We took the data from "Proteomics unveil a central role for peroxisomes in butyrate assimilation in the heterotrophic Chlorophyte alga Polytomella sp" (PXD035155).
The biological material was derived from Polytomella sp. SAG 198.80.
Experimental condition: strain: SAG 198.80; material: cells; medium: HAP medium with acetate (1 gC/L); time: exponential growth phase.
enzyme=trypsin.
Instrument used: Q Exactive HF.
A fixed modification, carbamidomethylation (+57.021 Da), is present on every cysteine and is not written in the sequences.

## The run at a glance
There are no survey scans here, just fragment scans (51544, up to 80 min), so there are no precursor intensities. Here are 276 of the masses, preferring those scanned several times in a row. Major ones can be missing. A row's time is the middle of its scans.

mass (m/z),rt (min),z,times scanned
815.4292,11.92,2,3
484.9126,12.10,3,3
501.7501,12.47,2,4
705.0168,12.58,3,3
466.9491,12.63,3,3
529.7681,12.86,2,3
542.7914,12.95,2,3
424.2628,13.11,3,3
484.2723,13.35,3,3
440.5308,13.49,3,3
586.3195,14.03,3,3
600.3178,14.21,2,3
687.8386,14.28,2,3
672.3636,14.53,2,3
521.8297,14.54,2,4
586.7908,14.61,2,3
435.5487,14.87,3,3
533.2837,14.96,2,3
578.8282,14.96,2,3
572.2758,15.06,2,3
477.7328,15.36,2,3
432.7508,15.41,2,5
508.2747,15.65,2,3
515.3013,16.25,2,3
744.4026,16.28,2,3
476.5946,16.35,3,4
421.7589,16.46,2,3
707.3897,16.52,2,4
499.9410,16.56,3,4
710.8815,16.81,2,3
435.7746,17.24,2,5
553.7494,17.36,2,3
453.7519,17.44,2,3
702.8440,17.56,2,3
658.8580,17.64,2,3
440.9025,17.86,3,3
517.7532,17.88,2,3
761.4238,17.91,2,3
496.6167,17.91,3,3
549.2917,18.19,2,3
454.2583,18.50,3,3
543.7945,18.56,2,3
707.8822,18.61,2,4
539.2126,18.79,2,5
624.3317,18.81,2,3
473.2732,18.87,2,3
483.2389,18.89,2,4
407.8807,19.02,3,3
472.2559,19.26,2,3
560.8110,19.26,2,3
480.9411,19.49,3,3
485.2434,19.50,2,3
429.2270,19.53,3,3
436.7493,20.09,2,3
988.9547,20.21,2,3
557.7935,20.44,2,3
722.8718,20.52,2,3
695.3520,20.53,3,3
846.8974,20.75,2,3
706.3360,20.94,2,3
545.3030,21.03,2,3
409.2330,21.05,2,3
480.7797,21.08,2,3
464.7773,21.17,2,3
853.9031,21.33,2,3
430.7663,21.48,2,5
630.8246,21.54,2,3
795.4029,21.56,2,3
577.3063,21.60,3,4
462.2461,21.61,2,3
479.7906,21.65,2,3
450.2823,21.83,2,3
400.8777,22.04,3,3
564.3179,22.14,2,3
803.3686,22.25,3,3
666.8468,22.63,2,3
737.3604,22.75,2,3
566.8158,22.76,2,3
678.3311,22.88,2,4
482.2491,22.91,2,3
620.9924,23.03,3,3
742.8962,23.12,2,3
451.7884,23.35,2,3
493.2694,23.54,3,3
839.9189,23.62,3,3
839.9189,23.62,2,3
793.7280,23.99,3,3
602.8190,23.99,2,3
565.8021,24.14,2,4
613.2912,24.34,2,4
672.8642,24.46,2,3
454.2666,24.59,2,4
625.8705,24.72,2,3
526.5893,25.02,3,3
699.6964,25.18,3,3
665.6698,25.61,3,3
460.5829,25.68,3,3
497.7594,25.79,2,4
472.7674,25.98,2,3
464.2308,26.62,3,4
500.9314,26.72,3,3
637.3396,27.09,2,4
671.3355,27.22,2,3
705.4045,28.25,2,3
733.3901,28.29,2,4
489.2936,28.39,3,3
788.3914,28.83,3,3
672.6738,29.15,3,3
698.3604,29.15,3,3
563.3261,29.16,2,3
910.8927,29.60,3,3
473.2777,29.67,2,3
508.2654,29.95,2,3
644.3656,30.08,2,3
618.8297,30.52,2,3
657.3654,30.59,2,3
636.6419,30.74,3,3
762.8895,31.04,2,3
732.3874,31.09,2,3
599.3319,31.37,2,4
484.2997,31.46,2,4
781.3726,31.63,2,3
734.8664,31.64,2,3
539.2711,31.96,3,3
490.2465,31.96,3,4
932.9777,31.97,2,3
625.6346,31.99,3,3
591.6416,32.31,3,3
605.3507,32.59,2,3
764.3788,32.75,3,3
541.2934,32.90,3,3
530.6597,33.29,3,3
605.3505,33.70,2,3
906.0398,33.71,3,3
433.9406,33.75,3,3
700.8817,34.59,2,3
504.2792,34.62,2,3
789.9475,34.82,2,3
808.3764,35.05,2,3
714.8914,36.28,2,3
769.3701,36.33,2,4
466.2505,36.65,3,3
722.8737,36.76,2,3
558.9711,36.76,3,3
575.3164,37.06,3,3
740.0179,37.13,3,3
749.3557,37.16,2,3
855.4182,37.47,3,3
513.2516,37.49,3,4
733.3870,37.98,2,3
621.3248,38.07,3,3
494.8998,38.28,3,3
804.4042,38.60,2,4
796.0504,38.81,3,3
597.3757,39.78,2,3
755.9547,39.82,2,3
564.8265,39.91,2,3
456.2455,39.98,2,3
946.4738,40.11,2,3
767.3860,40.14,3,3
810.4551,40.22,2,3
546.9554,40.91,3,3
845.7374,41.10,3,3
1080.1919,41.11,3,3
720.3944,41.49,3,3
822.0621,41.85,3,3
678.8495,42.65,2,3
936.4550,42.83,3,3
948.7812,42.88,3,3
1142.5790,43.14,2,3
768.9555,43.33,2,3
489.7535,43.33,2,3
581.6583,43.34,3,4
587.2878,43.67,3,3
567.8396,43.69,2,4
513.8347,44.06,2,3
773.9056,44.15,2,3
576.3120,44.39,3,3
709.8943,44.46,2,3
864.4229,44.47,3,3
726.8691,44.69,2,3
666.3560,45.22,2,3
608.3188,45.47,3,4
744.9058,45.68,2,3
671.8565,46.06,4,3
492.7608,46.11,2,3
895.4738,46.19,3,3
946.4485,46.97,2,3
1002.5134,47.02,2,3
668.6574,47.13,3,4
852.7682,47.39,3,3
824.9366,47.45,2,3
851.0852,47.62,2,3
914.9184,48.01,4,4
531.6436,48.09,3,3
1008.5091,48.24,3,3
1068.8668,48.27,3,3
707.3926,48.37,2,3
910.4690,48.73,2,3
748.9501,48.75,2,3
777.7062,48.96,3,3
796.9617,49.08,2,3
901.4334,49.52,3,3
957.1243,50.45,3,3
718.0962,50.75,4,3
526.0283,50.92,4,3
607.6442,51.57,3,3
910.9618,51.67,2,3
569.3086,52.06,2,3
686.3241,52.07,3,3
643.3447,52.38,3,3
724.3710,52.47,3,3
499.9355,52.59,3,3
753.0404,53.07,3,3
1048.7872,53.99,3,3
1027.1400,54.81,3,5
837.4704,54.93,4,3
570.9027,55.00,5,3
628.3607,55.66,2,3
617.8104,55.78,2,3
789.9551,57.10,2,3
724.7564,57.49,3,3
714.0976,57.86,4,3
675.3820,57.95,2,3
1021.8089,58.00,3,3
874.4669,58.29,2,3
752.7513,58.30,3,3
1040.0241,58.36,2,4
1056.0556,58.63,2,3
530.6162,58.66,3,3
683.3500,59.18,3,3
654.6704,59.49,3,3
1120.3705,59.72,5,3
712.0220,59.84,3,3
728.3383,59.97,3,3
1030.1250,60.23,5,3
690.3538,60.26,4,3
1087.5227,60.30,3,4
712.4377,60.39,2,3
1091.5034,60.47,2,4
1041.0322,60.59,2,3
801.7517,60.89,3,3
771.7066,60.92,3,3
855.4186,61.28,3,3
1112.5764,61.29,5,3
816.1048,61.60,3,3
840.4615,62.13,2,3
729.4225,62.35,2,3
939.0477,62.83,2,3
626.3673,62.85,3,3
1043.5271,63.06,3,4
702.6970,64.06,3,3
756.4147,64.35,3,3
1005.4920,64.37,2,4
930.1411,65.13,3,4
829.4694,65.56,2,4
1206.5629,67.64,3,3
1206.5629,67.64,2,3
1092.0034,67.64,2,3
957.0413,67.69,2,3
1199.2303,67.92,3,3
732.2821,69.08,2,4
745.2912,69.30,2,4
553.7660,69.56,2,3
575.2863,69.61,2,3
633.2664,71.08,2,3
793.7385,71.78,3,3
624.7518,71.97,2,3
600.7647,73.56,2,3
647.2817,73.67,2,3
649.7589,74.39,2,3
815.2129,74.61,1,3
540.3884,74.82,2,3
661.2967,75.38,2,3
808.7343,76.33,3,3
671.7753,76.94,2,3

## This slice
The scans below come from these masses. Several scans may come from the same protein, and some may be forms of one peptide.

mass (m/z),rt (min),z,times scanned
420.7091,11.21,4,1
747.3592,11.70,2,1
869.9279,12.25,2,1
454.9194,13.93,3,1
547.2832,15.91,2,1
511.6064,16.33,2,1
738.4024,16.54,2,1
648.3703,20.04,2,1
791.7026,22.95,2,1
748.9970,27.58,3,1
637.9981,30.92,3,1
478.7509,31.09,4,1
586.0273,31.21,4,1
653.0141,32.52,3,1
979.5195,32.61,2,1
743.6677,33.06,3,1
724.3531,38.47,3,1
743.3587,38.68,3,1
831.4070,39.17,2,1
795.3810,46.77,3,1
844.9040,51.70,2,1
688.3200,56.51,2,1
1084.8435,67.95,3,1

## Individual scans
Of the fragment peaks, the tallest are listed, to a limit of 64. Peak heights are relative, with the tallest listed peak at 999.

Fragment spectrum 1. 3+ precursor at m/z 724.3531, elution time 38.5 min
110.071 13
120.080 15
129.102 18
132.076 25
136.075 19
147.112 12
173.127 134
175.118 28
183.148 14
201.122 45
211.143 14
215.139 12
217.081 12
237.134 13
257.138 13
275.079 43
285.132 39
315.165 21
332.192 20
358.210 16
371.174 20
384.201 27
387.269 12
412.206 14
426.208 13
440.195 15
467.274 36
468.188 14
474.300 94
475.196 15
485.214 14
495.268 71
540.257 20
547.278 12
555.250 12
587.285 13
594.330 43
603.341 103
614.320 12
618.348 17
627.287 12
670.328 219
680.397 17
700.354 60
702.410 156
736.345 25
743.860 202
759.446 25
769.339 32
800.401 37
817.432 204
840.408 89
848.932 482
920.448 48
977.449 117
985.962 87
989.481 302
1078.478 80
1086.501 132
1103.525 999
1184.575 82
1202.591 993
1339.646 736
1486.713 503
Candidate peptides: {"SLNCPIFHVNGDDVESVIR": "very high, 99%"}
Fragment assignments: {"imm H": 110.07, "imm F": 120.08, "a2": 173.13, "y1": 175.12, "internal-PI-28": 183.15, "b2": 201.12, "internal-PI": 211.14, "internal-ES": 217.08, "internal-HV": 237.13, "internal-FH-28": 257.14, "internal-NC": 275.08, "internal-FH": 285.13, "b3": 315.17, "internal-PIF": 358.21, "internal-CPI": 371.17, "internal-FHV": 384.20, "y3": 387.27, "y4": 474.30, "b4": 475.20, "internal-LNCP": 485.21, "internal-PIFH": 495.27, "y5": 603.34, "y12^2": 670.33, "y6": 702.41, "y13^2": 743.86, "y14^2": 800.40, "y7": 817.43, "y15-17^2": 840.41, "y15^2": 848.93, "y17-17^2": 977.45, "y17^2": 985.96, "y9": 989.48, "y10-17": 1086.50, "y10": 1103.53, "y11-18": 1184.58, "y11": 1202.59, "y12": 1339.65, "y13": 1486.71}

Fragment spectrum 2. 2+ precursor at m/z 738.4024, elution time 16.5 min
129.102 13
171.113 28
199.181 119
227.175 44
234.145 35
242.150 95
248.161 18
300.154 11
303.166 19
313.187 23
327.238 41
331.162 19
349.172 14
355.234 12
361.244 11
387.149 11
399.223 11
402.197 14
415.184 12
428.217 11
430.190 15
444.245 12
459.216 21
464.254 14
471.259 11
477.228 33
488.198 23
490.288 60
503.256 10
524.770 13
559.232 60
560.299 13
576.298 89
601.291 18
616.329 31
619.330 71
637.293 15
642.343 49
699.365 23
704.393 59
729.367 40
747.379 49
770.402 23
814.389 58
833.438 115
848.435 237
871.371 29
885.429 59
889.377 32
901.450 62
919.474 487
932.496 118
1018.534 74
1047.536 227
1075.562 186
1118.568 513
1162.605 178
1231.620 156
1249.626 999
Candidate peptides: {"LISSGVATQEEITK": "very high, 99%"}
Fragment assignments: {"y1-18": 129.10, "internal-VA": 171.11, "a2": 199.18, "b2": 227.18, "y2": 248.16, "internal-SSGV": 331.16, "y3": 361.24, "internal-QEE": 387.15, "internal-ATQE": 430.19, "internal-TQEE": 488.20, "y4": 490.29, "y5": 619.33, "y7": 848.44, "y8": 919.47, "y9": 1018.53, "y10": 1075.56, "y11": 1162.61, "y12-18": 1231.62, "y12": 1249.63}

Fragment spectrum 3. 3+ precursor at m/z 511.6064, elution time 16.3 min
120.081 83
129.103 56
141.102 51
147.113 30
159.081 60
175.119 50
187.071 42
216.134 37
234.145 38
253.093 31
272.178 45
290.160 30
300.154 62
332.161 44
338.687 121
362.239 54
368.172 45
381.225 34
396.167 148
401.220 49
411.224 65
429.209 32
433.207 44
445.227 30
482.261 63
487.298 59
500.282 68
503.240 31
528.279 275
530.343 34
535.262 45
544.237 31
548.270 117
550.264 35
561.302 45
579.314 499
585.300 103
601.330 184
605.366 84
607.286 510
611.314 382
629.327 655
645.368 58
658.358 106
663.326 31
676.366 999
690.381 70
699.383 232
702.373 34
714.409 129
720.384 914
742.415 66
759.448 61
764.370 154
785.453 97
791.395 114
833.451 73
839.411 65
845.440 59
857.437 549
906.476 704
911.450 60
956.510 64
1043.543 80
Candidate peptides: {"ERIETIDPPAYTK": "very high, 99%"}
Fragment assignments: {"y1-18": 129.10, "y1": 147.11, "y5^2": 290.16, "internal-PAY": 332.16, "y6^2": 338.69, "b3-18": 381.23, "y3": 411.22, "internal-PAYT": 433.21, "y4": 482.26, "a4": 500.28, "b4": 528.28, "y5-18": 561.30, "y5": 579.31, "a5": 601.33, "b5-18": 611.31, "b5": 629.33, "y6-18": 658.36, "y6": 676.37, "y12^2": 702.37, "b6": 742.42, "y7": 791.40, "b7": 857.44}

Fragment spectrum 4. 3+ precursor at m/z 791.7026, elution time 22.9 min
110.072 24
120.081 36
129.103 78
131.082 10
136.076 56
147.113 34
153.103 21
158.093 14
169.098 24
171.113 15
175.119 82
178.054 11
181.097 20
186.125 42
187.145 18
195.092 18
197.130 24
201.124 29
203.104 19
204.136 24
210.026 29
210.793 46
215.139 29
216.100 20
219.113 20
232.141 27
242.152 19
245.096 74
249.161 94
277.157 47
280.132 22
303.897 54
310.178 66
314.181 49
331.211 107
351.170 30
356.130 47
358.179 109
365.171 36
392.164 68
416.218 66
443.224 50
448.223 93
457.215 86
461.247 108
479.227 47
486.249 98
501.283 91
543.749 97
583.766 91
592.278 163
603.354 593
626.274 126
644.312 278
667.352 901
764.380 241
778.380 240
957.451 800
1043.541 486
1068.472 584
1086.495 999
Candidate peptides: {"KYGHNEIDEPM(ox)FTQPLM(ox)YK": "very high, 99%"}
Fragment assignments: {"imm H": 110.07, "imm F": 120.08, "y1-18": 129.10, "imm Y": 136.08, "y1": 147.11, "internal-PM(ox)": 245.10, "y2": 310.18, "b6^2": 365.17, "internal-PM(ox)F": 392.16, "y3": 457.22, "b8^2": 479.23, "b4": 486.25, "b9^2": 543.75, "b10-17^2": 583.77, "b10^2": 592.28, "y5-64": 603.35, "y10^2": 644.31, "y5": 667.35, "y6-17": 778.38, "b8": 957.45, "y8": 1043.54, "b9-18": 1068.47, "b9": 1086.50}

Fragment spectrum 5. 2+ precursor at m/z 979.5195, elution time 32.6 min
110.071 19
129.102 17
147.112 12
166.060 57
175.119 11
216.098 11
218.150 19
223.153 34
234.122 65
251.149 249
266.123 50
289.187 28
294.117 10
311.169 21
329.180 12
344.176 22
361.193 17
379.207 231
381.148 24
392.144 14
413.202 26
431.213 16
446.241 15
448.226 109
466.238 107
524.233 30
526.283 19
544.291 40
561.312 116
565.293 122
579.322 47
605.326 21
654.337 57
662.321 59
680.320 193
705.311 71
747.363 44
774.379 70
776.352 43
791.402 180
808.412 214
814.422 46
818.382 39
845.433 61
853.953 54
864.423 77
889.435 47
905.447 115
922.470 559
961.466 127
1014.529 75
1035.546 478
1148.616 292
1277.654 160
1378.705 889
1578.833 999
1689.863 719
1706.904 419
Candidate peptides: {"IHQSITEILNKDFEAAK with an M+1 precursor": "very high, 99%"}
Fragment assignments: {"imm H": 110.07, "y1-18": 129.10, "y1": 147.11, "internal-QS": 216.10, "y2": 218.15, "a2": 223.15, "b2": 251.15, "internal-HQ": 266.12, "y3": 289.19, "internal-QSI-18": 311.17, "internal-QSI": 329.18, "b3-18": 361.19, "b3": 379.21, "internal-DFE": 392.14, "internal-SITE": 431.21, "b4-18": 448.23, "b4": 466.24, "b5-18": 561.31, "y5": 565.29, "b5": 579.32, "y6-18": 662.32, "y6": 680.32, "b7-18": 791.40, "y7": 808.41, "y15-17^2": 845.43, "y15^2": 853.95, "y8-17": 905.45, "y8": 922.47, "y9": 1035.55, "y10": 1148.62, "y11": 1277.65, "y12": 1378.71, "y14": 1578.83, "y15-17": 1689.86, "y15": 1706.90}

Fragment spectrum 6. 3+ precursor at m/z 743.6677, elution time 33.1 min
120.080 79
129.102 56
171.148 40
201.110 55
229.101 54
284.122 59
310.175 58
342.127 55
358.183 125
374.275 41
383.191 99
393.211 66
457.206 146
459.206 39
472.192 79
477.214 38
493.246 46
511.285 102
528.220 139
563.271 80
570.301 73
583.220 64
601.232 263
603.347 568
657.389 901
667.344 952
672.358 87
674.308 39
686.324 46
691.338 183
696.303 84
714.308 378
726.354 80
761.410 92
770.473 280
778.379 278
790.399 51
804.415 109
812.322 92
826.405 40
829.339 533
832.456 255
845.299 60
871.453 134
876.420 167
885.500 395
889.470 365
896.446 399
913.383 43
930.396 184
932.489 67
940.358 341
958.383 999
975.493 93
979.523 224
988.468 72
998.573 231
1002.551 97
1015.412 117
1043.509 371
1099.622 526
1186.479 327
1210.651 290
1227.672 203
Relative to scan 4, the neutral mass is about 144.10 Da lighter. The peaks in common include scan 4's y2, y3 and y5.
Candidate peptides: {"YGHNEIDEPMFTQPLM(ox)YK": "very high, 99%"}
Fragment assignments: {"imm F": 120.08, "y1-18": 129.10, "y2": 310.18, "internal-DEP": 342.13, "y3-64": 393.21, "y3": 457.21, "b4": 472.19, "internal-PMFT": 477.21, "b9^2": 528.22, "y4": 570.30, "b5-18": 583.22, "b5": 601.23, "y5-64": 603.35, "y5": 667.34, "a6": 686.32, "b6-18": 696.30, "b6": 714.31, "y6-17": 778.38, "b7-17": 812.32, "b7": 829.34, "y7-64": 832.46, "y7": 896.45, "b8-18": 940.36, "b8": 958.38, "y8-64": 979.52, "y8": 1043.51, "b10": 1186.48}

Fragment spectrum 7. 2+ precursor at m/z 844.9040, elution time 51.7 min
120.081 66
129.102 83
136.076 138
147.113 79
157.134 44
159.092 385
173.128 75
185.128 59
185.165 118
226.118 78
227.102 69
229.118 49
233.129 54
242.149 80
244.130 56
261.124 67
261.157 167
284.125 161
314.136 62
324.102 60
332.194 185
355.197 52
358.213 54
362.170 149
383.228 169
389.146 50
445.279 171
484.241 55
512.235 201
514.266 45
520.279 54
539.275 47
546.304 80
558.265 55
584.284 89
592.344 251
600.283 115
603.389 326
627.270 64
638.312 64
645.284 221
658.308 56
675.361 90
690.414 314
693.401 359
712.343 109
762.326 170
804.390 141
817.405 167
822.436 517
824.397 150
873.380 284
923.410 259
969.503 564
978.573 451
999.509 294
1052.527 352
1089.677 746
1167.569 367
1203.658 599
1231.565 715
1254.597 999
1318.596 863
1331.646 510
Candidate peptides: {"IAWSDM(ox)FETFLANK": "very high, 99%"}
Fragment assignments: {"imm F": 120.08, "y1-18": 129.10, "y1": 147.11, "a2": 157.13, "imm W": 159.09, "b2": 185.13, "y2-17": 244.13, "y2": 261.16, "y3": 332.19, "internal-WSD": 389.15, "y4": 445.28, "y5": 592.34, "y7": 822.44, "y8": 969.50, "y10-64": 1167.57, "y10": 1231.57, "y11-64": 1254.60, "y11": 1318.60}

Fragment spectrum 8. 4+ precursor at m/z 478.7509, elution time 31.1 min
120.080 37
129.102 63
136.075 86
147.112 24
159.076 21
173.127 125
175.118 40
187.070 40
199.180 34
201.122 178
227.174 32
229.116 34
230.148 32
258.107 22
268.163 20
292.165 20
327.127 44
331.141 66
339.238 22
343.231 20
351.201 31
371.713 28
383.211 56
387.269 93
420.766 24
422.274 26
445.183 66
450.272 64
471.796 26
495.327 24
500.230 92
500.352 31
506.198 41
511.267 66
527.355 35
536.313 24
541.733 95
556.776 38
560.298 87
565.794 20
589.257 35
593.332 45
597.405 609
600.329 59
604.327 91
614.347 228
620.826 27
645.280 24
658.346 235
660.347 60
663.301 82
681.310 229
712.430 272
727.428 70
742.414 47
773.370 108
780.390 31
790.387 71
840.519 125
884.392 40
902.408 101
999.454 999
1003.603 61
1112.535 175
Candidate peptides: {"SIGEAITKLPEDFQAHR": "very high, 99%"}
Fragment assignments: {"imm F": 120.08, "internal-GE-28": 159.08, "a2": 173.13, "y1": 175.12, "internal-GE": 187.07, "b2": 201.12, "a3": 230.15, "internal-GEA": 258.11, "internal-KLP": 339.24, "internal-ITK": 343.23, "y3": 383.21, "y8^2": 500.23, "y4": 511.27, "y9^2": 556.78, "y10^2": 620.83, "y5": 658.35, "y6": 773.37, "y7-18": 884.39, "y7": 902.41, "y8": 999.45, "y9": 1112.54}

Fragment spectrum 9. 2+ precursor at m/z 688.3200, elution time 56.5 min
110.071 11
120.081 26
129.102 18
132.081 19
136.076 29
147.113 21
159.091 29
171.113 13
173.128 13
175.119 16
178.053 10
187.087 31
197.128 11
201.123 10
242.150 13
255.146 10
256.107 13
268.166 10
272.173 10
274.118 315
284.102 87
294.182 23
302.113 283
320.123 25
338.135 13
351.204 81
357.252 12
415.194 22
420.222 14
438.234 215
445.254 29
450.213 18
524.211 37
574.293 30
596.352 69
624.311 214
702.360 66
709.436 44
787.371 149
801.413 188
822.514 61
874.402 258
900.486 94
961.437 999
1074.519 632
Candidate peptides: {"DWLSSYWSGFK": "very high, 99%"}
Fragment assignments: {"imm F": 120.08, "y1-18": 129.10, "imm Y": 136.08, "y1": 147.11, "imm W": 159.09, "internal-LS-28": 173.13, "internal-LS": 201.12, "a2": 274.12, "b2-18": 284.10, "y2": 294.18, "b2": 302.11, "internal-SSY-18": 320.12, "internal-SSY": 338.14, "y3": 351.20, "b3": 415.19, "y4-18": 420.22, "y4": 438.23, "internal-SSYW": 524.21, "y5": 624.31, "y6": 787.37, "y7": 874.40, "y8": 961.44, "y9": 1074.52}

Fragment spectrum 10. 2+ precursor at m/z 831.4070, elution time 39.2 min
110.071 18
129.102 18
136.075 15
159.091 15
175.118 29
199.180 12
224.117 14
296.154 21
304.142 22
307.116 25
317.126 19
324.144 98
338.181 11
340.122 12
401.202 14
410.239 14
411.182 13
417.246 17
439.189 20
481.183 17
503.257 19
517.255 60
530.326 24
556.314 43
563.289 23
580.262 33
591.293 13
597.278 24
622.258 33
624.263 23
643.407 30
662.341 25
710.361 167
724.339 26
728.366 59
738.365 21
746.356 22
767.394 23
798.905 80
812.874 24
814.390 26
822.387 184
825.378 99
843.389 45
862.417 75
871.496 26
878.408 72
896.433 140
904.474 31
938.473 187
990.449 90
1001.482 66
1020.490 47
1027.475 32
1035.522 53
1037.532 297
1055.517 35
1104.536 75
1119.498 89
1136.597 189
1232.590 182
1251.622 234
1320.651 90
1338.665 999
Candidate peptides: {"WHSDVVIDIVCYR": "very high, 99%"}
Fragment assignments: {"imm H": 110.07, "imm Y": 136.08, "imm W": 159.09, "y1": 175.12, "a2": 296.15, "b2": 324.14, "y2": 338.18, "internal-HSD": 340.12, "internal-SDVV": 401.20, "b3": 411.18, "internal-HSDV": 439.19, "y3-17": 481.18, "y4-17": 580.26, "y4": 597.28, "y5": 710.36, "b6": 724.34, "y12^2": 738.37, "parent-18^2": 822.39, "y6": 825.38, "y7": 938.47, "y8": 1037.53, "y9": 1136.60, "y10": 1251.62, "y11-18": 1320.65, "y11": 1338.67}

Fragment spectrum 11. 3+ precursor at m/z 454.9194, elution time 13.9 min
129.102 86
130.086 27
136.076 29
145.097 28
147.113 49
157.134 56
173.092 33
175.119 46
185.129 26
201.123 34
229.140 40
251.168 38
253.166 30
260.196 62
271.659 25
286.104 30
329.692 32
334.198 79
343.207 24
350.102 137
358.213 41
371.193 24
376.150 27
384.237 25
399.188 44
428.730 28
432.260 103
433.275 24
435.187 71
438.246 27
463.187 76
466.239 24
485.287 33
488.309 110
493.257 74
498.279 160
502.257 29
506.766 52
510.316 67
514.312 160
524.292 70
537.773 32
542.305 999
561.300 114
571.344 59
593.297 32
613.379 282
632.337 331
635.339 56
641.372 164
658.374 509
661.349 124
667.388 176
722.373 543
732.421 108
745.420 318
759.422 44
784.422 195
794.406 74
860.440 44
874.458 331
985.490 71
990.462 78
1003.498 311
Candidate peptides: {"IRNTGVSM(ox)DILK": "very high, 99%"}
Fragment assignments: {"y1-18": 129.10, "y1-17": 130.09, "y1": 147.11, "b2-17": 253.17, "y2": 260.20, "b5^2": 271.66, "internal-SM(ox)D": 350.10, "internal-M(ox)DI": 376.15, "b3": 384.24, "internal-SM(ox)DI": 463.19, "b4": 485.29, "y4": 488.31, "a5": 514.31, "b5-18": 524.29, "b5": 542.31, "y5-64": 571.34, "a6": 613.38, "y5": 635.34, "b6": 641.37, "y6-64": 658.37, "y6": 722.37, "y8-18": 860.44, "b9": 990.46}

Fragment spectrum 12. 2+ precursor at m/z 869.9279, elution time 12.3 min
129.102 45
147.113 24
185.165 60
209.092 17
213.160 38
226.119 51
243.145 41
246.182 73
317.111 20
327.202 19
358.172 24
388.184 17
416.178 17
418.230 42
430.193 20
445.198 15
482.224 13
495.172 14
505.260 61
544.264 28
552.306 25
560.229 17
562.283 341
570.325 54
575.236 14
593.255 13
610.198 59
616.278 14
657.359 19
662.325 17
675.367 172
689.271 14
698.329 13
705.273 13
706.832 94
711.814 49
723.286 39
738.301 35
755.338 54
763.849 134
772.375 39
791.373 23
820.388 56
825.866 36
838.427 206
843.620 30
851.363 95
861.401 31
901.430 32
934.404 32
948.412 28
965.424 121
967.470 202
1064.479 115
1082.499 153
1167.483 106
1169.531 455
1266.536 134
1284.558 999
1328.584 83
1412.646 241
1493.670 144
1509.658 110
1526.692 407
Candidate peptides: {"VINKDSDEYIGSGDVK": "very high, 99%"}
Fragment assignments: {"y1-18": 129.10, "y1": 147.11, "a2": 185.17, "b2": 213.16, "internal-NK": 243.15, "y2": 246.18, "internal-GSGD": 317.11, "b3": 327.20, "internal-NKD": 358.17, "y4": 418.23, "internal-SDEY": 495.17, "y5": 505.26, "y6-18": 544.26, "b5-18": 552.31, "y6": 562.28, "b5": 570.33, "b6": 657.36, "y7": 675.37, "y13^2": 706.83, "y14-17^2": 755.34, "y14^2": 763.85, "b7": 772.38, "y15^2": 820.39, "y8": 838.43, "b8": 901.43, "y9": 967.47, "b9": 1064.48, "y10": 1082.50, "y11": 1169.53, "y12-18": 1266.54, "y12": 1284.56, "y13": 1412.65, "b14": 1493.67, "y14-17": 1509.66, "y14": 1526.69}

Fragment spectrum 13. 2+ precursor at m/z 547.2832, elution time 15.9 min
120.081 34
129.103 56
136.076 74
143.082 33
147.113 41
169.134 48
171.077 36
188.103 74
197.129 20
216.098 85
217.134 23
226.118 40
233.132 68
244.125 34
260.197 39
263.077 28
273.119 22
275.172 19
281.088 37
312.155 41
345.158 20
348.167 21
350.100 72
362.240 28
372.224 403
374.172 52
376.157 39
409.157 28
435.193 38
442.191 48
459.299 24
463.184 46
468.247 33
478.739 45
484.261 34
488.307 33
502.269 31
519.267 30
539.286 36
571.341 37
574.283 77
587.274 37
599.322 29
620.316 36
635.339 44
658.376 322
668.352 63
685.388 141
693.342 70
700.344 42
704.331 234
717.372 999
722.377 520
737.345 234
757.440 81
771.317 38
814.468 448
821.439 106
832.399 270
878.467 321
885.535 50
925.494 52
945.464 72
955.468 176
Relative to scan 11, this peptide measures about 269.18 Da lighter. Shared peaks include scan 11's y1, y2, y4, y5 and y6. Shifted by that mass: scan 11's b4 to 216.10 (b2 here), b5 to 273.12 (b3 here).
Candidate peptides: {"NTGVSM(ox)DILK": "very high, 99%"}
Fragment assignments: {"y1-18": 129.10, "y1": 147.11, "a2": 188.10, "b2": 216.10, "y2": 260.20, "b3": 273.12, "internal-SM(ox)D": 350.10, "internal-M(ox)DI": 376.16, "b5-17": 442.19, "internal-SM(ox)DI": 463.18, "y4": 488.31, "y5-64": 571.34, "y5": 635.34, "y6-64": 658.38, "y6": 722.38, "y7-64": 757.44, "y8-64": 814.47, "y7": 821.44, "y8": 878.47}
Likely interfering peptide: SDKPFEPVYSDPGAK (3+, m/z 546.27): y3 275.17, y4 372.22, y6 574.28, y7 737.35

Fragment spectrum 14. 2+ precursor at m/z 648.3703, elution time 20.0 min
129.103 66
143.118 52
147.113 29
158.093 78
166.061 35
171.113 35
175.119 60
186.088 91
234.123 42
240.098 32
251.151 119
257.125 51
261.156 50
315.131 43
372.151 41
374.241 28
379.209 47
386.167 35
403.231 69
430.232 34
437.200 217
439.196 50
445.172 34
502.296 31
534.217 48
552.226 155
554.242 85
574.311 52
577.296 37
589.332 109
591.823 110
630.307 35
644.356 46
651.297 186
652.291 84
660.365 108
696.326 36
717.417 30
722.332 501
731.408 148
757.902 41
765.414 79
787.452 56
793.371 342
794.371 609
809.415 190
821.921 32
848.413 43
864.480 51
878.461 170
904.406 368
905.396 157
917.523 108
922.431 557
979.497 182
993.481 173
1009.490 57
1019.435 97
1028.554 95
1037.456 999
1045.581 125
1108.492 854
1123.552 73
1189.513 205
Candidate peptides: {"IHQSITEILNK": "high, 90%"}
Fragment assignments: {"y1-18": 129.10, "y1": 147.11, "b2": 251.15, "y2": 261.16, "y3": 374.24, "b3": 379.21, "y10^2": 591.82, "y6": 717.42, "b7": 809.42, "y8": 917.52, "y9-17": 1028.55, "y9": 1045.58}

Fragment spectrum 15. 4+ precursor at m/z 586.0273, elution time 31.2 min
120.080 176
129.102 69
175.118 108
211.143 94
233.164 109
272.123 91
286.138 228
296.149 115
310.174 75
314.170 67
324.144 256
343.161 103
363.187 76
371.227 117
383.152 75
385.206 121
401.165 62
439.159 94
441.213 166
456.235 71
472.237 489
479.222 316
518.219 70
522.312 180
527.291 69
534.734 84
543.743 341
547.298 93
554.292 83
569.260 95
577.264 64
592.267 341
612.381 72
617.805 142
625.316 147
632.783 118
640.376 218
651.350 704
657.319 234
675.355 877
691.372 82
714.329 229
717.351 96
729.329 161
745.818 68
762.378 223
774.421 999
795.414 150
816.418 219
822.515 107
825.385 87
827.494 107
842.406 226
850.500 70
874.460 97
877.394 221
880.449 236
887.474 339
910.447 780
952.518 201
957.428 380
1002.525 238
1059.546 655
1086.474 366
Compared with scan 4, this peptide measures about 32.01 Da lighter. Recurring here: scan 4's b8^2, b9, b9^2, b10^2 and y2.
Candidate peptides: {"KYGHNEIDEPMFTQPLMYK": "very high, 99%"}
Fragment assignments: {"imm F": 120.08, "y1-18": 129.10, "y2": 310.17, "y3": 441.21, "b8^2": 479.22, "b9-18^2": 534.73, "b9^2": 543.74, "y4": 554.29, "b10^2": 592.27, "y5": 651.35, "b6": 729.33, "y6-17": 762.38, "b7-17": 825.39, "b7": 842.41, "y7": 880.45, "b8": 957.43, "b9": 1086.47}

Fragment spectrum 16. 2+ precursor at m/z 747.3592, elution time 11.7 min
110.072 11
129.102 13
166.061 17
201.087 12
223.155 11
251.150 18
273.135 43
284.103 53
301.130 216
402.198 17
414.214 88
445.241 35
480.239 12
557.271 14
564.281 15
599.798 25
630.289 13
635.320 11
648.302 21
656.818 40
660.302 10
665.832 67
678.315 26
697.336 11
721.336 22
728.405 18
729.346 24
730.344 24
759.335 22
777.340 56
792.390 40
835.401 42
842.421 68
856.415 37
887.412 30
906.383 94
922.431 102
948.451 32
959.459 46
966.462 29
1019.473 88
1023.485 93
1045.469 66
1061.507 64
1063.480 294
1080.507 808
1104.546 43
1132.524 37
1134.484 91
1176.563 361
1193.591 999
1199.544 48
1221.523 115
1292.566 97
Candidate peptides: {"YHLGTSYNRPTAN": "very high, 99%"}
Fragment assignments: {"imm H": 110.07, "internal-HL-28": 223.16, "internal-HL": 251.15, "a2": 273.14, "b2": 301.13, "y4": 402.20, "b3": 414.21, "y12-18^2": 656.82, "y12^2": 665.83, "y7": 835.40, "y8": 922.43, "y9": 1023.49, "y10-17": 1063.48, "y10": 1080.51, "y11-17": 1176.56, "y11": 1193.59}

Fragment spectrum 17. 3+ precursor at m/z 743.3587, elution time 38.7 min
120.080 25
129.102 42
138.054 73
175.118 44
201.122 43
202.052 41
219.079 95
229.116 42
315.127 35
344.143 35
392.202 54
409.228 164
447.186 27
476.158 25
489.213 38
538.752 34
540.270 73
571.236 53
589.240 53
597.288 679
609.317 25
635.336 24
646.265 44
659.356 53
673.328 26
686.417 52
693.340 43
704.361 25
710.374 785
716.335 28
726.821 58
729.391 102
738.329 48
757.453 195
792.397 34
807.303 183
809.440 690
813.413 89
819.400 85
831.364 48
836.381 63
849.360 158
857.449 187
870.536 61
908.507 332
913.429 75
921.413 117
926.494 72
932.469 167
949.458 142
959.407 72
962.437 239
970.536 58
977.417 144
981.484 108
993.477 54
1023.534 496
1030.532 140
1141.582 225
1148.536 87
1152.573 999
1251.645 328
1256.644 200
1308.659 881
Candidate peptides: {"AM(ox)IDSSADLGVEDVVIGMPHR": "very high, 99%"}
Fragment assignments: {"y1": 175.12, "internal-ID-28": 201.12, "b2": 219.08, "internal-ID": 229.12, "internal-VED": 344.14, "y3-17": 392.20, "y3": 409.23, "b4": 447.19, "y4": 540.27, "y5": 597.29, "y6-17": 693.34, "y6": 710.37, "y7": 809.44, "y8": 908.51, "b10-18": 959.41, "b10": 977.42, "y9": 1023.53, "y10": 1152.57, "y11": 1251.65, "y12": 1308.66}

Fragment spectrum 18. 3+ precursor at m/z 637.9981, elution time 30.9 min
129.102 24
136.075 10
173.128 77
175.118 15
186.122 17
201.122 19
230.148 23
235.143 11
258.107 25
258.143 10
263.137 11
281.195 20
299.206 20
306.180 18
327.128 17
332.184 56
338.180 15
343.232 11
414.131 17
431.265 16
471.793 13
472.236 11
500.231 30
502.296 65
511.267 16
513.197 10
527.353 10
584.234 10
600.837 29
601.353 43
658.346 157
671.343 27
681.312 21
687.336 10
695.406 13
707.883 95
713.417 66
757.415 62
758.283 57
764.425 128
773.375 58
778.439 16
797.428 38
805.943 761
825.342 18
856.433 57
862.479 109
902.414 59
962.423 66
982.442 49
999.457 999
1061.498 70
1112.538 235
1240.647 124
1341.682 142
The same neutral mass as scan 8, at another charge and at about the same time. Recurring here: that scan's y1, y4, y5, y6, y7, y8, y8^2 and y9.
Candidate peptides: {"SIGEAITKLPEDFQAHR": "very high, 99%"}
Fragment assignments: {"a2": 173.13, "y1": 175.12, "b2": 201.12, "a3": 230.15, "internal-GEA": 258.11, "b3": 258.14, "internal-ITK": 343.23, "y8^2": 500.23, "y4": 511.27, "y5": 658.35, "y11^2": 671.34, "y6": 773.38, "y15^2": 856.43, "y7": 902.41, "y8-17": 982.44, "y8": 999.46, "y9": 1112.54, "y10": 1240.65, "y11": 1341.68}

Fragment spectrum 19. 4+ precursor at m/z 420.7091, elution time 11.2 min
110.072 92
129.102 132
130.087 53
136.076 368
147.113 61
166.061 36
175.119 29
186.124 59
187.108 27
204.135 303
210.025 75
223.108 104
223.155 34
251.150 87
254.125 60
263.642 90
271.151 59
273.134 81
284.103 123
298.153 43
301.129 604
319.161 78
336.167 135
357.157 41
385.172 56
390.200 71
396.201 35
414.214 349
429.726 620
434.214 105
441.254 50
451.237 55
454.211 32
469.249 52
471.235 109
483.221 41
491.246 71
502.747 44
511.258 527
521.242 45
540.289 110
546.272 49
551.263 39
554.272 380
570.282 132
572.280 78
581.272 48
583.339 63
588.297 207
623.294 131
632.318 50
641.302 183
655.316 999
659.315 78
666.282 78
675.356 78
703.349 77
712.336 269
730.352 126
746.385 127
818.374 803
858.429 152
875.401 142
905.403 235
Relative to scan 16, this peptide measures about 186.10 Da heavier. The peaks in common include that scan's b2 and b3. Shifted by that mass: scan 16's y4 to 588.30 (y6 here).
Candidate peptides: {"YHLGTSYNRPTAN(deam)GK": "very high, 99%"}
Fragment assignments: {"imm H": 110.07, "y1-18": 129.10, "y1-17": 130.09, "imm Y": 136.08, "y1": 147.11, "y2-18": 186.12, "y2-17": 187.11, "y2": 204.14, "internal-HL-28": 223.16, "internal-HL": 251.15, "internal-NR": 271.15, "a2": 273.13, "b2": 301.13, "y3": 319.16, "internal-PTAN(deam)": 385.17, "y4": 390.20, "b3-18": 396.20, "b3": 414.21, "y8^2": 429.73, "internal-YNR": 434.21, "internal-NRPT": 469.25, "b4": 471.24, "y5": 491.25, "y9-17^2": 502.75, "y9^2": 511.26, "b5-18": 554.27, "b5": 572.28, "y6": 588.30, "b6-18": 641.30, "b6": 659.32}

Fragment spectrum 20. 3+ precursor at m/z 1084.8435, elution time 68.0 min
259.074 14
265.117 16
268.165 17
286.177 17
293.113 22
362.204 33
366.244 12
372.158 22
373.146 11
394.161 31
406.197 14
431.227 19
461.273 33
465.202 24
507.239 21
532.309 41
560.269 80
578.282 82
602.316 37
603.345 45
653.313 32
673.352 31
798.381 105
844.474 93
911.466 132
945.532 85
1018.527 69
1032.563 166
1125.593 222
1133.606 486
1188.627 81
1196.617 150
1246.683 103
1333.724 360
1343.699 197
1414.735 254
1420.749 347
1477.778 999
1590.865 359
Candidate peptides: {"QM(ox)IESGTGLDWAMAEAMAFATLLSEGNHVR": "low, 55%"}
Fragment assignments: {"b2-17": 259.07, "internal-ATL-18": 268.17, "internal-ATL": 286.18, "b3-17": 372.16, "internal-DWA": 373.15, "y7": 798.38, "y8": 911.47, "y10": 1125.59, "y12": 1343.70, "y13": 1414.74}

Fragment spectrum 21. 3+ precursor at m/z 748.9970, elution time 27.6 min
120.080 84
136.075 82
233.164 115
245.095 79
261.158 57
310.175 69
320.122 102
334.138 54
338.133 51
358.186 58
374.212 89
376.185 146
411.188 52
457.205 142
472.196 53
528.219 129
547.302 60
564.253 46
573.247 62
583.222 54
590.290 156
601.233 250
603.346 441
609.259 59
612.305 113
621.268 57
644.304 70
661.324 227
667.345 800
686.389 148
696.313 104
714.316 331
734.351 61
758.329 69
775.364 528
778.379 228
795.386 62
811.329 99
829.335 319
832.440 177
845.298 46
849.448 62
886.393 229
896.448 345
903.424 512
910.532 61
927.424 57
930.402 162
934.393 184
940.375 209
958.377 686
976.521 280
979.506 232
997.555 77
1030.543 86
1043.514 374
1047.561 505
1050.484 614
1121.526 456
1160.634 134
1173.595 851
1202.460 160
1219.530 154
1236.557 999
Compared with scan 6, the neutral mass is about 15.99 Da heavier. The peaks in common include scan 6's b7, b8, b9^2, y2, y3, y5, y7 and y8. Moved by the same mass: scan 6's b10 to 1202.46.
Candidate peptides: {"YGHNEIDEPM(ox)FTQPLM(ox)YK": "very high, 99%"}
Fragment assignments: {"imm F": 120.08, "imm Y": 136.08, "y2": 310.18, "y3": 457.21, "b4": 472.20, "b9^2": 528.22, "b5-18": 583.22, "b5": 601.23, "y5-64": 603.35, "y10-64^2": 612.31, "internal-PM(ox)FTQ": 621.27, "y10^2": 644.30, "y5": 667.35, "b6-18": 696.31, "b6": 714.32, "y6-17": 778.38, "y6": 795.39, "b7-18": 811.33, "b7": 829.34, "b15-17^2": 886.39, "y7": 896.45, "b8-18": 940.38, "b8": 958.38, "y8": 1043.51, "b10": 1202.46}
Likely interfering peptide: SSYIANTTIASIEK (2+, m/z 749.39): b3 338.13, y5 547.30, y9 976.52, y10 1047.56

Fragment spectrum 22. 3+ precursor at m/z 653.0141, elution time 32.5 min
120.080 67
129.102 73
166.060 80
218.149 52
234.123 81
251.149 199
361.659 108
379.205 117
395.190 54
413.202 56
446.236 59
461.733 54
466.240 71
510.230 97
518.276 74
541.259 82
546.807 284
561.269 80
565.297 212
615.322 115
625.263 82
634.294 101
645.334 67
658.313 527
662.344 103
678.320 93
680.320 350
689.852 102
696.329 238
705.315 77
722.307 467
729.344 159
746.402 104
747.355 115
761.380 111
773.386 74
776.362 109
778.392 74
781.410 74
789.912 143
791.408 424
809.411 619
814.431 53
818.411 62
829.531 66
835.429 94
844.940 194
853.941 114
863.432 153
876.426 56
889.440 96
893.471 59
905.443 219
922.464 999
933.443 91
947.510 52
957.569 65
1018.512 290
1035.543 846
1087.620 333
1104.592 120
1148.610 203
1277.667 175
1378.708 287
Against scan 14, this peptide measures about 661.29 Da heavier. Shared peaks include scan 14's b2, b3 and b7. Shifted by that mass: scan 14's y2 to 922.46 (y8 here), y3 to 1035.54 (y9 here), y6 to 1378.71 (y12 here).
Candidate peptides: {"IHQSITEILNKDFEAAK": "very high, 99%"}
Fragment assignments: {"imm F": 120.08, "y1-18": 129.10, "y2": 218.15, "b2": 251.15, "b3": 379.21, "y8^2": 461.73, "b4": 466.24, "y9^2": 518.28, "y5": 565.30, "y16^3": 615.32, "y6": 680.32, "y12^2": 689.85, "y13^2": 746.40, "y14-17^2": 781.41, "y14^2": 789.91, "b7-18": 791.41, "b7": 809.41, "y15-18^2": 844.94, "y15^2": 853.94, "y8-17": 905.44, "y8": 922.46, "y9-17": 1018.51, "y9": 1035.54, "y10": 1148.61, "y11": 1277.67, "y12": 1378.71}

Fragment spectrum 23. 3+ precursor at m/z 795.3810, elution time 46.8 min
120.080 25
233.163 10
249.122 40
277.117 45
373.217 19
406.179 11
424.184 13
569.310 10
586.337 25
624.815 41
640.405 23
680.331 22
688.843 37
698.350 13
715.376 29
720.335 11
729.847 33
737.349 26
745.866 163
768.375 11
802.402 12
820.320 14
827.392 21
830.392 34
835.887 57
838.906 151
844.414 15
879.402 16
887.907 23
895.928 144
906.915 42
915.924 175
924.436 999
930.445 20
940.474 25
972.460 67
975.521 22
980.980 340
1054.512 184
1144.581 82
Candidate peptides: {"EFFIGNWNQSGFLEEGRPTR": "very high, 99%"}
Fragment assignments: {"imm F": 120.08, "a2": 249.12, "b2": 277.12, "y3": 373.22, "b3": 424.18, "y5-17": 569.31, "y5": 586.34, "y11^2": 624.82, "y12-17^2": 680.33, "y12^2": 688.84, "y6-17": 698.35, "y6": 715.38, "y13-17^2": 737.35, "y13^2": 745.87, "y7-17": 827.39, "y14-17^2": 830.39, "y14^2": 838.91, "y7": 844.41, "y15^2": 895.93, "y16-17^2": 915.92, "y16^2": 924.44, "y8-17": 940.47, "y17-17^2": 972.46, "y17^2": 980.98, "y18^2": 1054.51}

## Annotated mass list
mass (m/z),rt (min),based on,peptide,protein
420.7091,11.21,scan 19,YHLGTSYNRPTAN(deam)GK,"2-oxoglutarate dehydrogenase, mitochondrial (A0A7S0YTI5)"
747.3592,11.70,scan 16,YHLGTSYNRPTAN,"2-oxoglutarate dehydrogenase, mitochondrial (A0A7S0YTI5)"
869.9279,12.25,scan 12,VINKDSDEYIGSGDVK,"2-oxoglutarate dehydrogenase, mitochondrial (A0A7S0YTI5)"
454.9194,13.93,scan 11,IRNTGVSM(ox)DILK,"2-oxoglutarate dehydrogenase, mitochondrial (A0A7S0YTI5)"
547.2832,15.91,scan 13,NTGVSM(ox)DILK,"2-oxoglutarate dehydrogenase, mitochondrial (A0A7S0YTI5)"
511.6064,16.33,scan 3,ERIETIDPPAYTK,"2-oxoglutarate dehydrogenase, mitochondrial (A0A7S0YTI5)"
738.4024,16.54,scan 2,LISSGVATQEEITK,"2-oxoglutarate dehydrogenase, mitochondrial (A0A7S0YTI5)"
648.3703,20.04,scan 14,IHQSITEILNK,"2-oxoglutarate dehydrogenase, mitochondrial (A0A7S0YTI5)"
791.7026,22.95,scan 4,KYGHNEIDEPM(ox)FTQPLM(ox)YK,"2-oxoglutarate dehydrogenase, mitochondrial (A0A7S0YTI5)"
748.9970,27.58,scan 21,YGHNEIDEPM(ox)FTQPLM(ox)YK,"2-oxoglutarate dehydrogenase, mitochondrial (A0A7S0YTI5)"
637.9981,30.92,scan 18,SIGEAITKLPEDFQAHR,"2-oxoglutarate dehydrogenase, mitochondrial (A0A7S0YTI5)"
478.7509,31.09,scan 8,SIGEAITKLPEDFQAHR,"2-oxoglutarate dehydrogenase, mitochondrial (A0A7S0YTI5)"
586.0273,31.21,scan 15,KYGHNEIDEPMFTQPLMYK,"2-oxoglutarate dehydrogenase, mitochondrial (A0A7S0YTI5)"
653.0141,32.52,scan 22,IHQSITEILNKDFEAAK,"2-oxoglutarate dehydrogenase, mitochondrial (A0A7S0YTI5)"
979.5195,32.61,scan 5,IHQSITEILNKDFEAAK with an M+1 precursor,"2-oxoglutarate dehydrogenase, mitochondrial (A0A7S0YTI5)"
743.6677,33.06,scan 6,YGHNEIDEPMFTQPLM(ox)YK,"2-oxoglutarate dehydrogenase, mitochondrial (A0A7S0YTI5)"
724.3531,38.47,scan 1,SLNCPIFHVNGDDVESVIR,"2-oxoglutarate dehydrogenase, mitochondrial (A0A7S0YTI5)"
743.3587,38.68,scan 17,AM(ox)IDSSADLGVEDVVIGMPHR,"2-oxoglutarate dehydrogenase, mitochondrial (A0A7S0YTI5)"
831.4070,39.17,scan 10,WHSDVVIDIVCYR,"2-oxoglutarate dehydrogenase, mitochondrial (A0A7S0YTI5)"
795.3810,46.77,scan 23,EFFIGNWNQSGFLEEGRPTR,"2-oxoglutarate dehydrogenase, mitochondrial (A0A7S0YTI5)"
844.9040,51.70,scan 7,IAWSDM(ox)FETFLANK,"2-oxoglutarate dehydrogenase, mitochondrial (A0A7S0YTI5)"
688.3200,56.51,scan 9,DWLSSYWSGFK,"2-oxoglutarate dehydrogenase, mitochondrial (A0A7S0YTI5)"
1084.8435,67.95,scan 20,QM(ox)IESGTGLDWAMAEAMAFATLLSEGNHVR (uncertain),"2-oxoglutarate dehydrogenase, mitochondrial (A0A7S0YTI5), if the peptide is right"

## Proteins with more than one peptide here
- Scans 1, 2, 3, 4, 5, 6, 7, 8, 9, 10, 11, 12, 13, 14, 15, 16, 17, 18, 19, 21, 22 and 23: 18 peptides of 2-oxoglutarate dehydrogenase, mitochondrial (PPAR00522_LOCUS21743, A0A7S0YTI5, Polytomella parva). These scans cover residues 165-184, 219-231, 241-254, 275-295, 320-350, 453-471, 483-514, 530-560, 568-578 and 586-614 of its 1027 residues. Scan 20 may belong here too.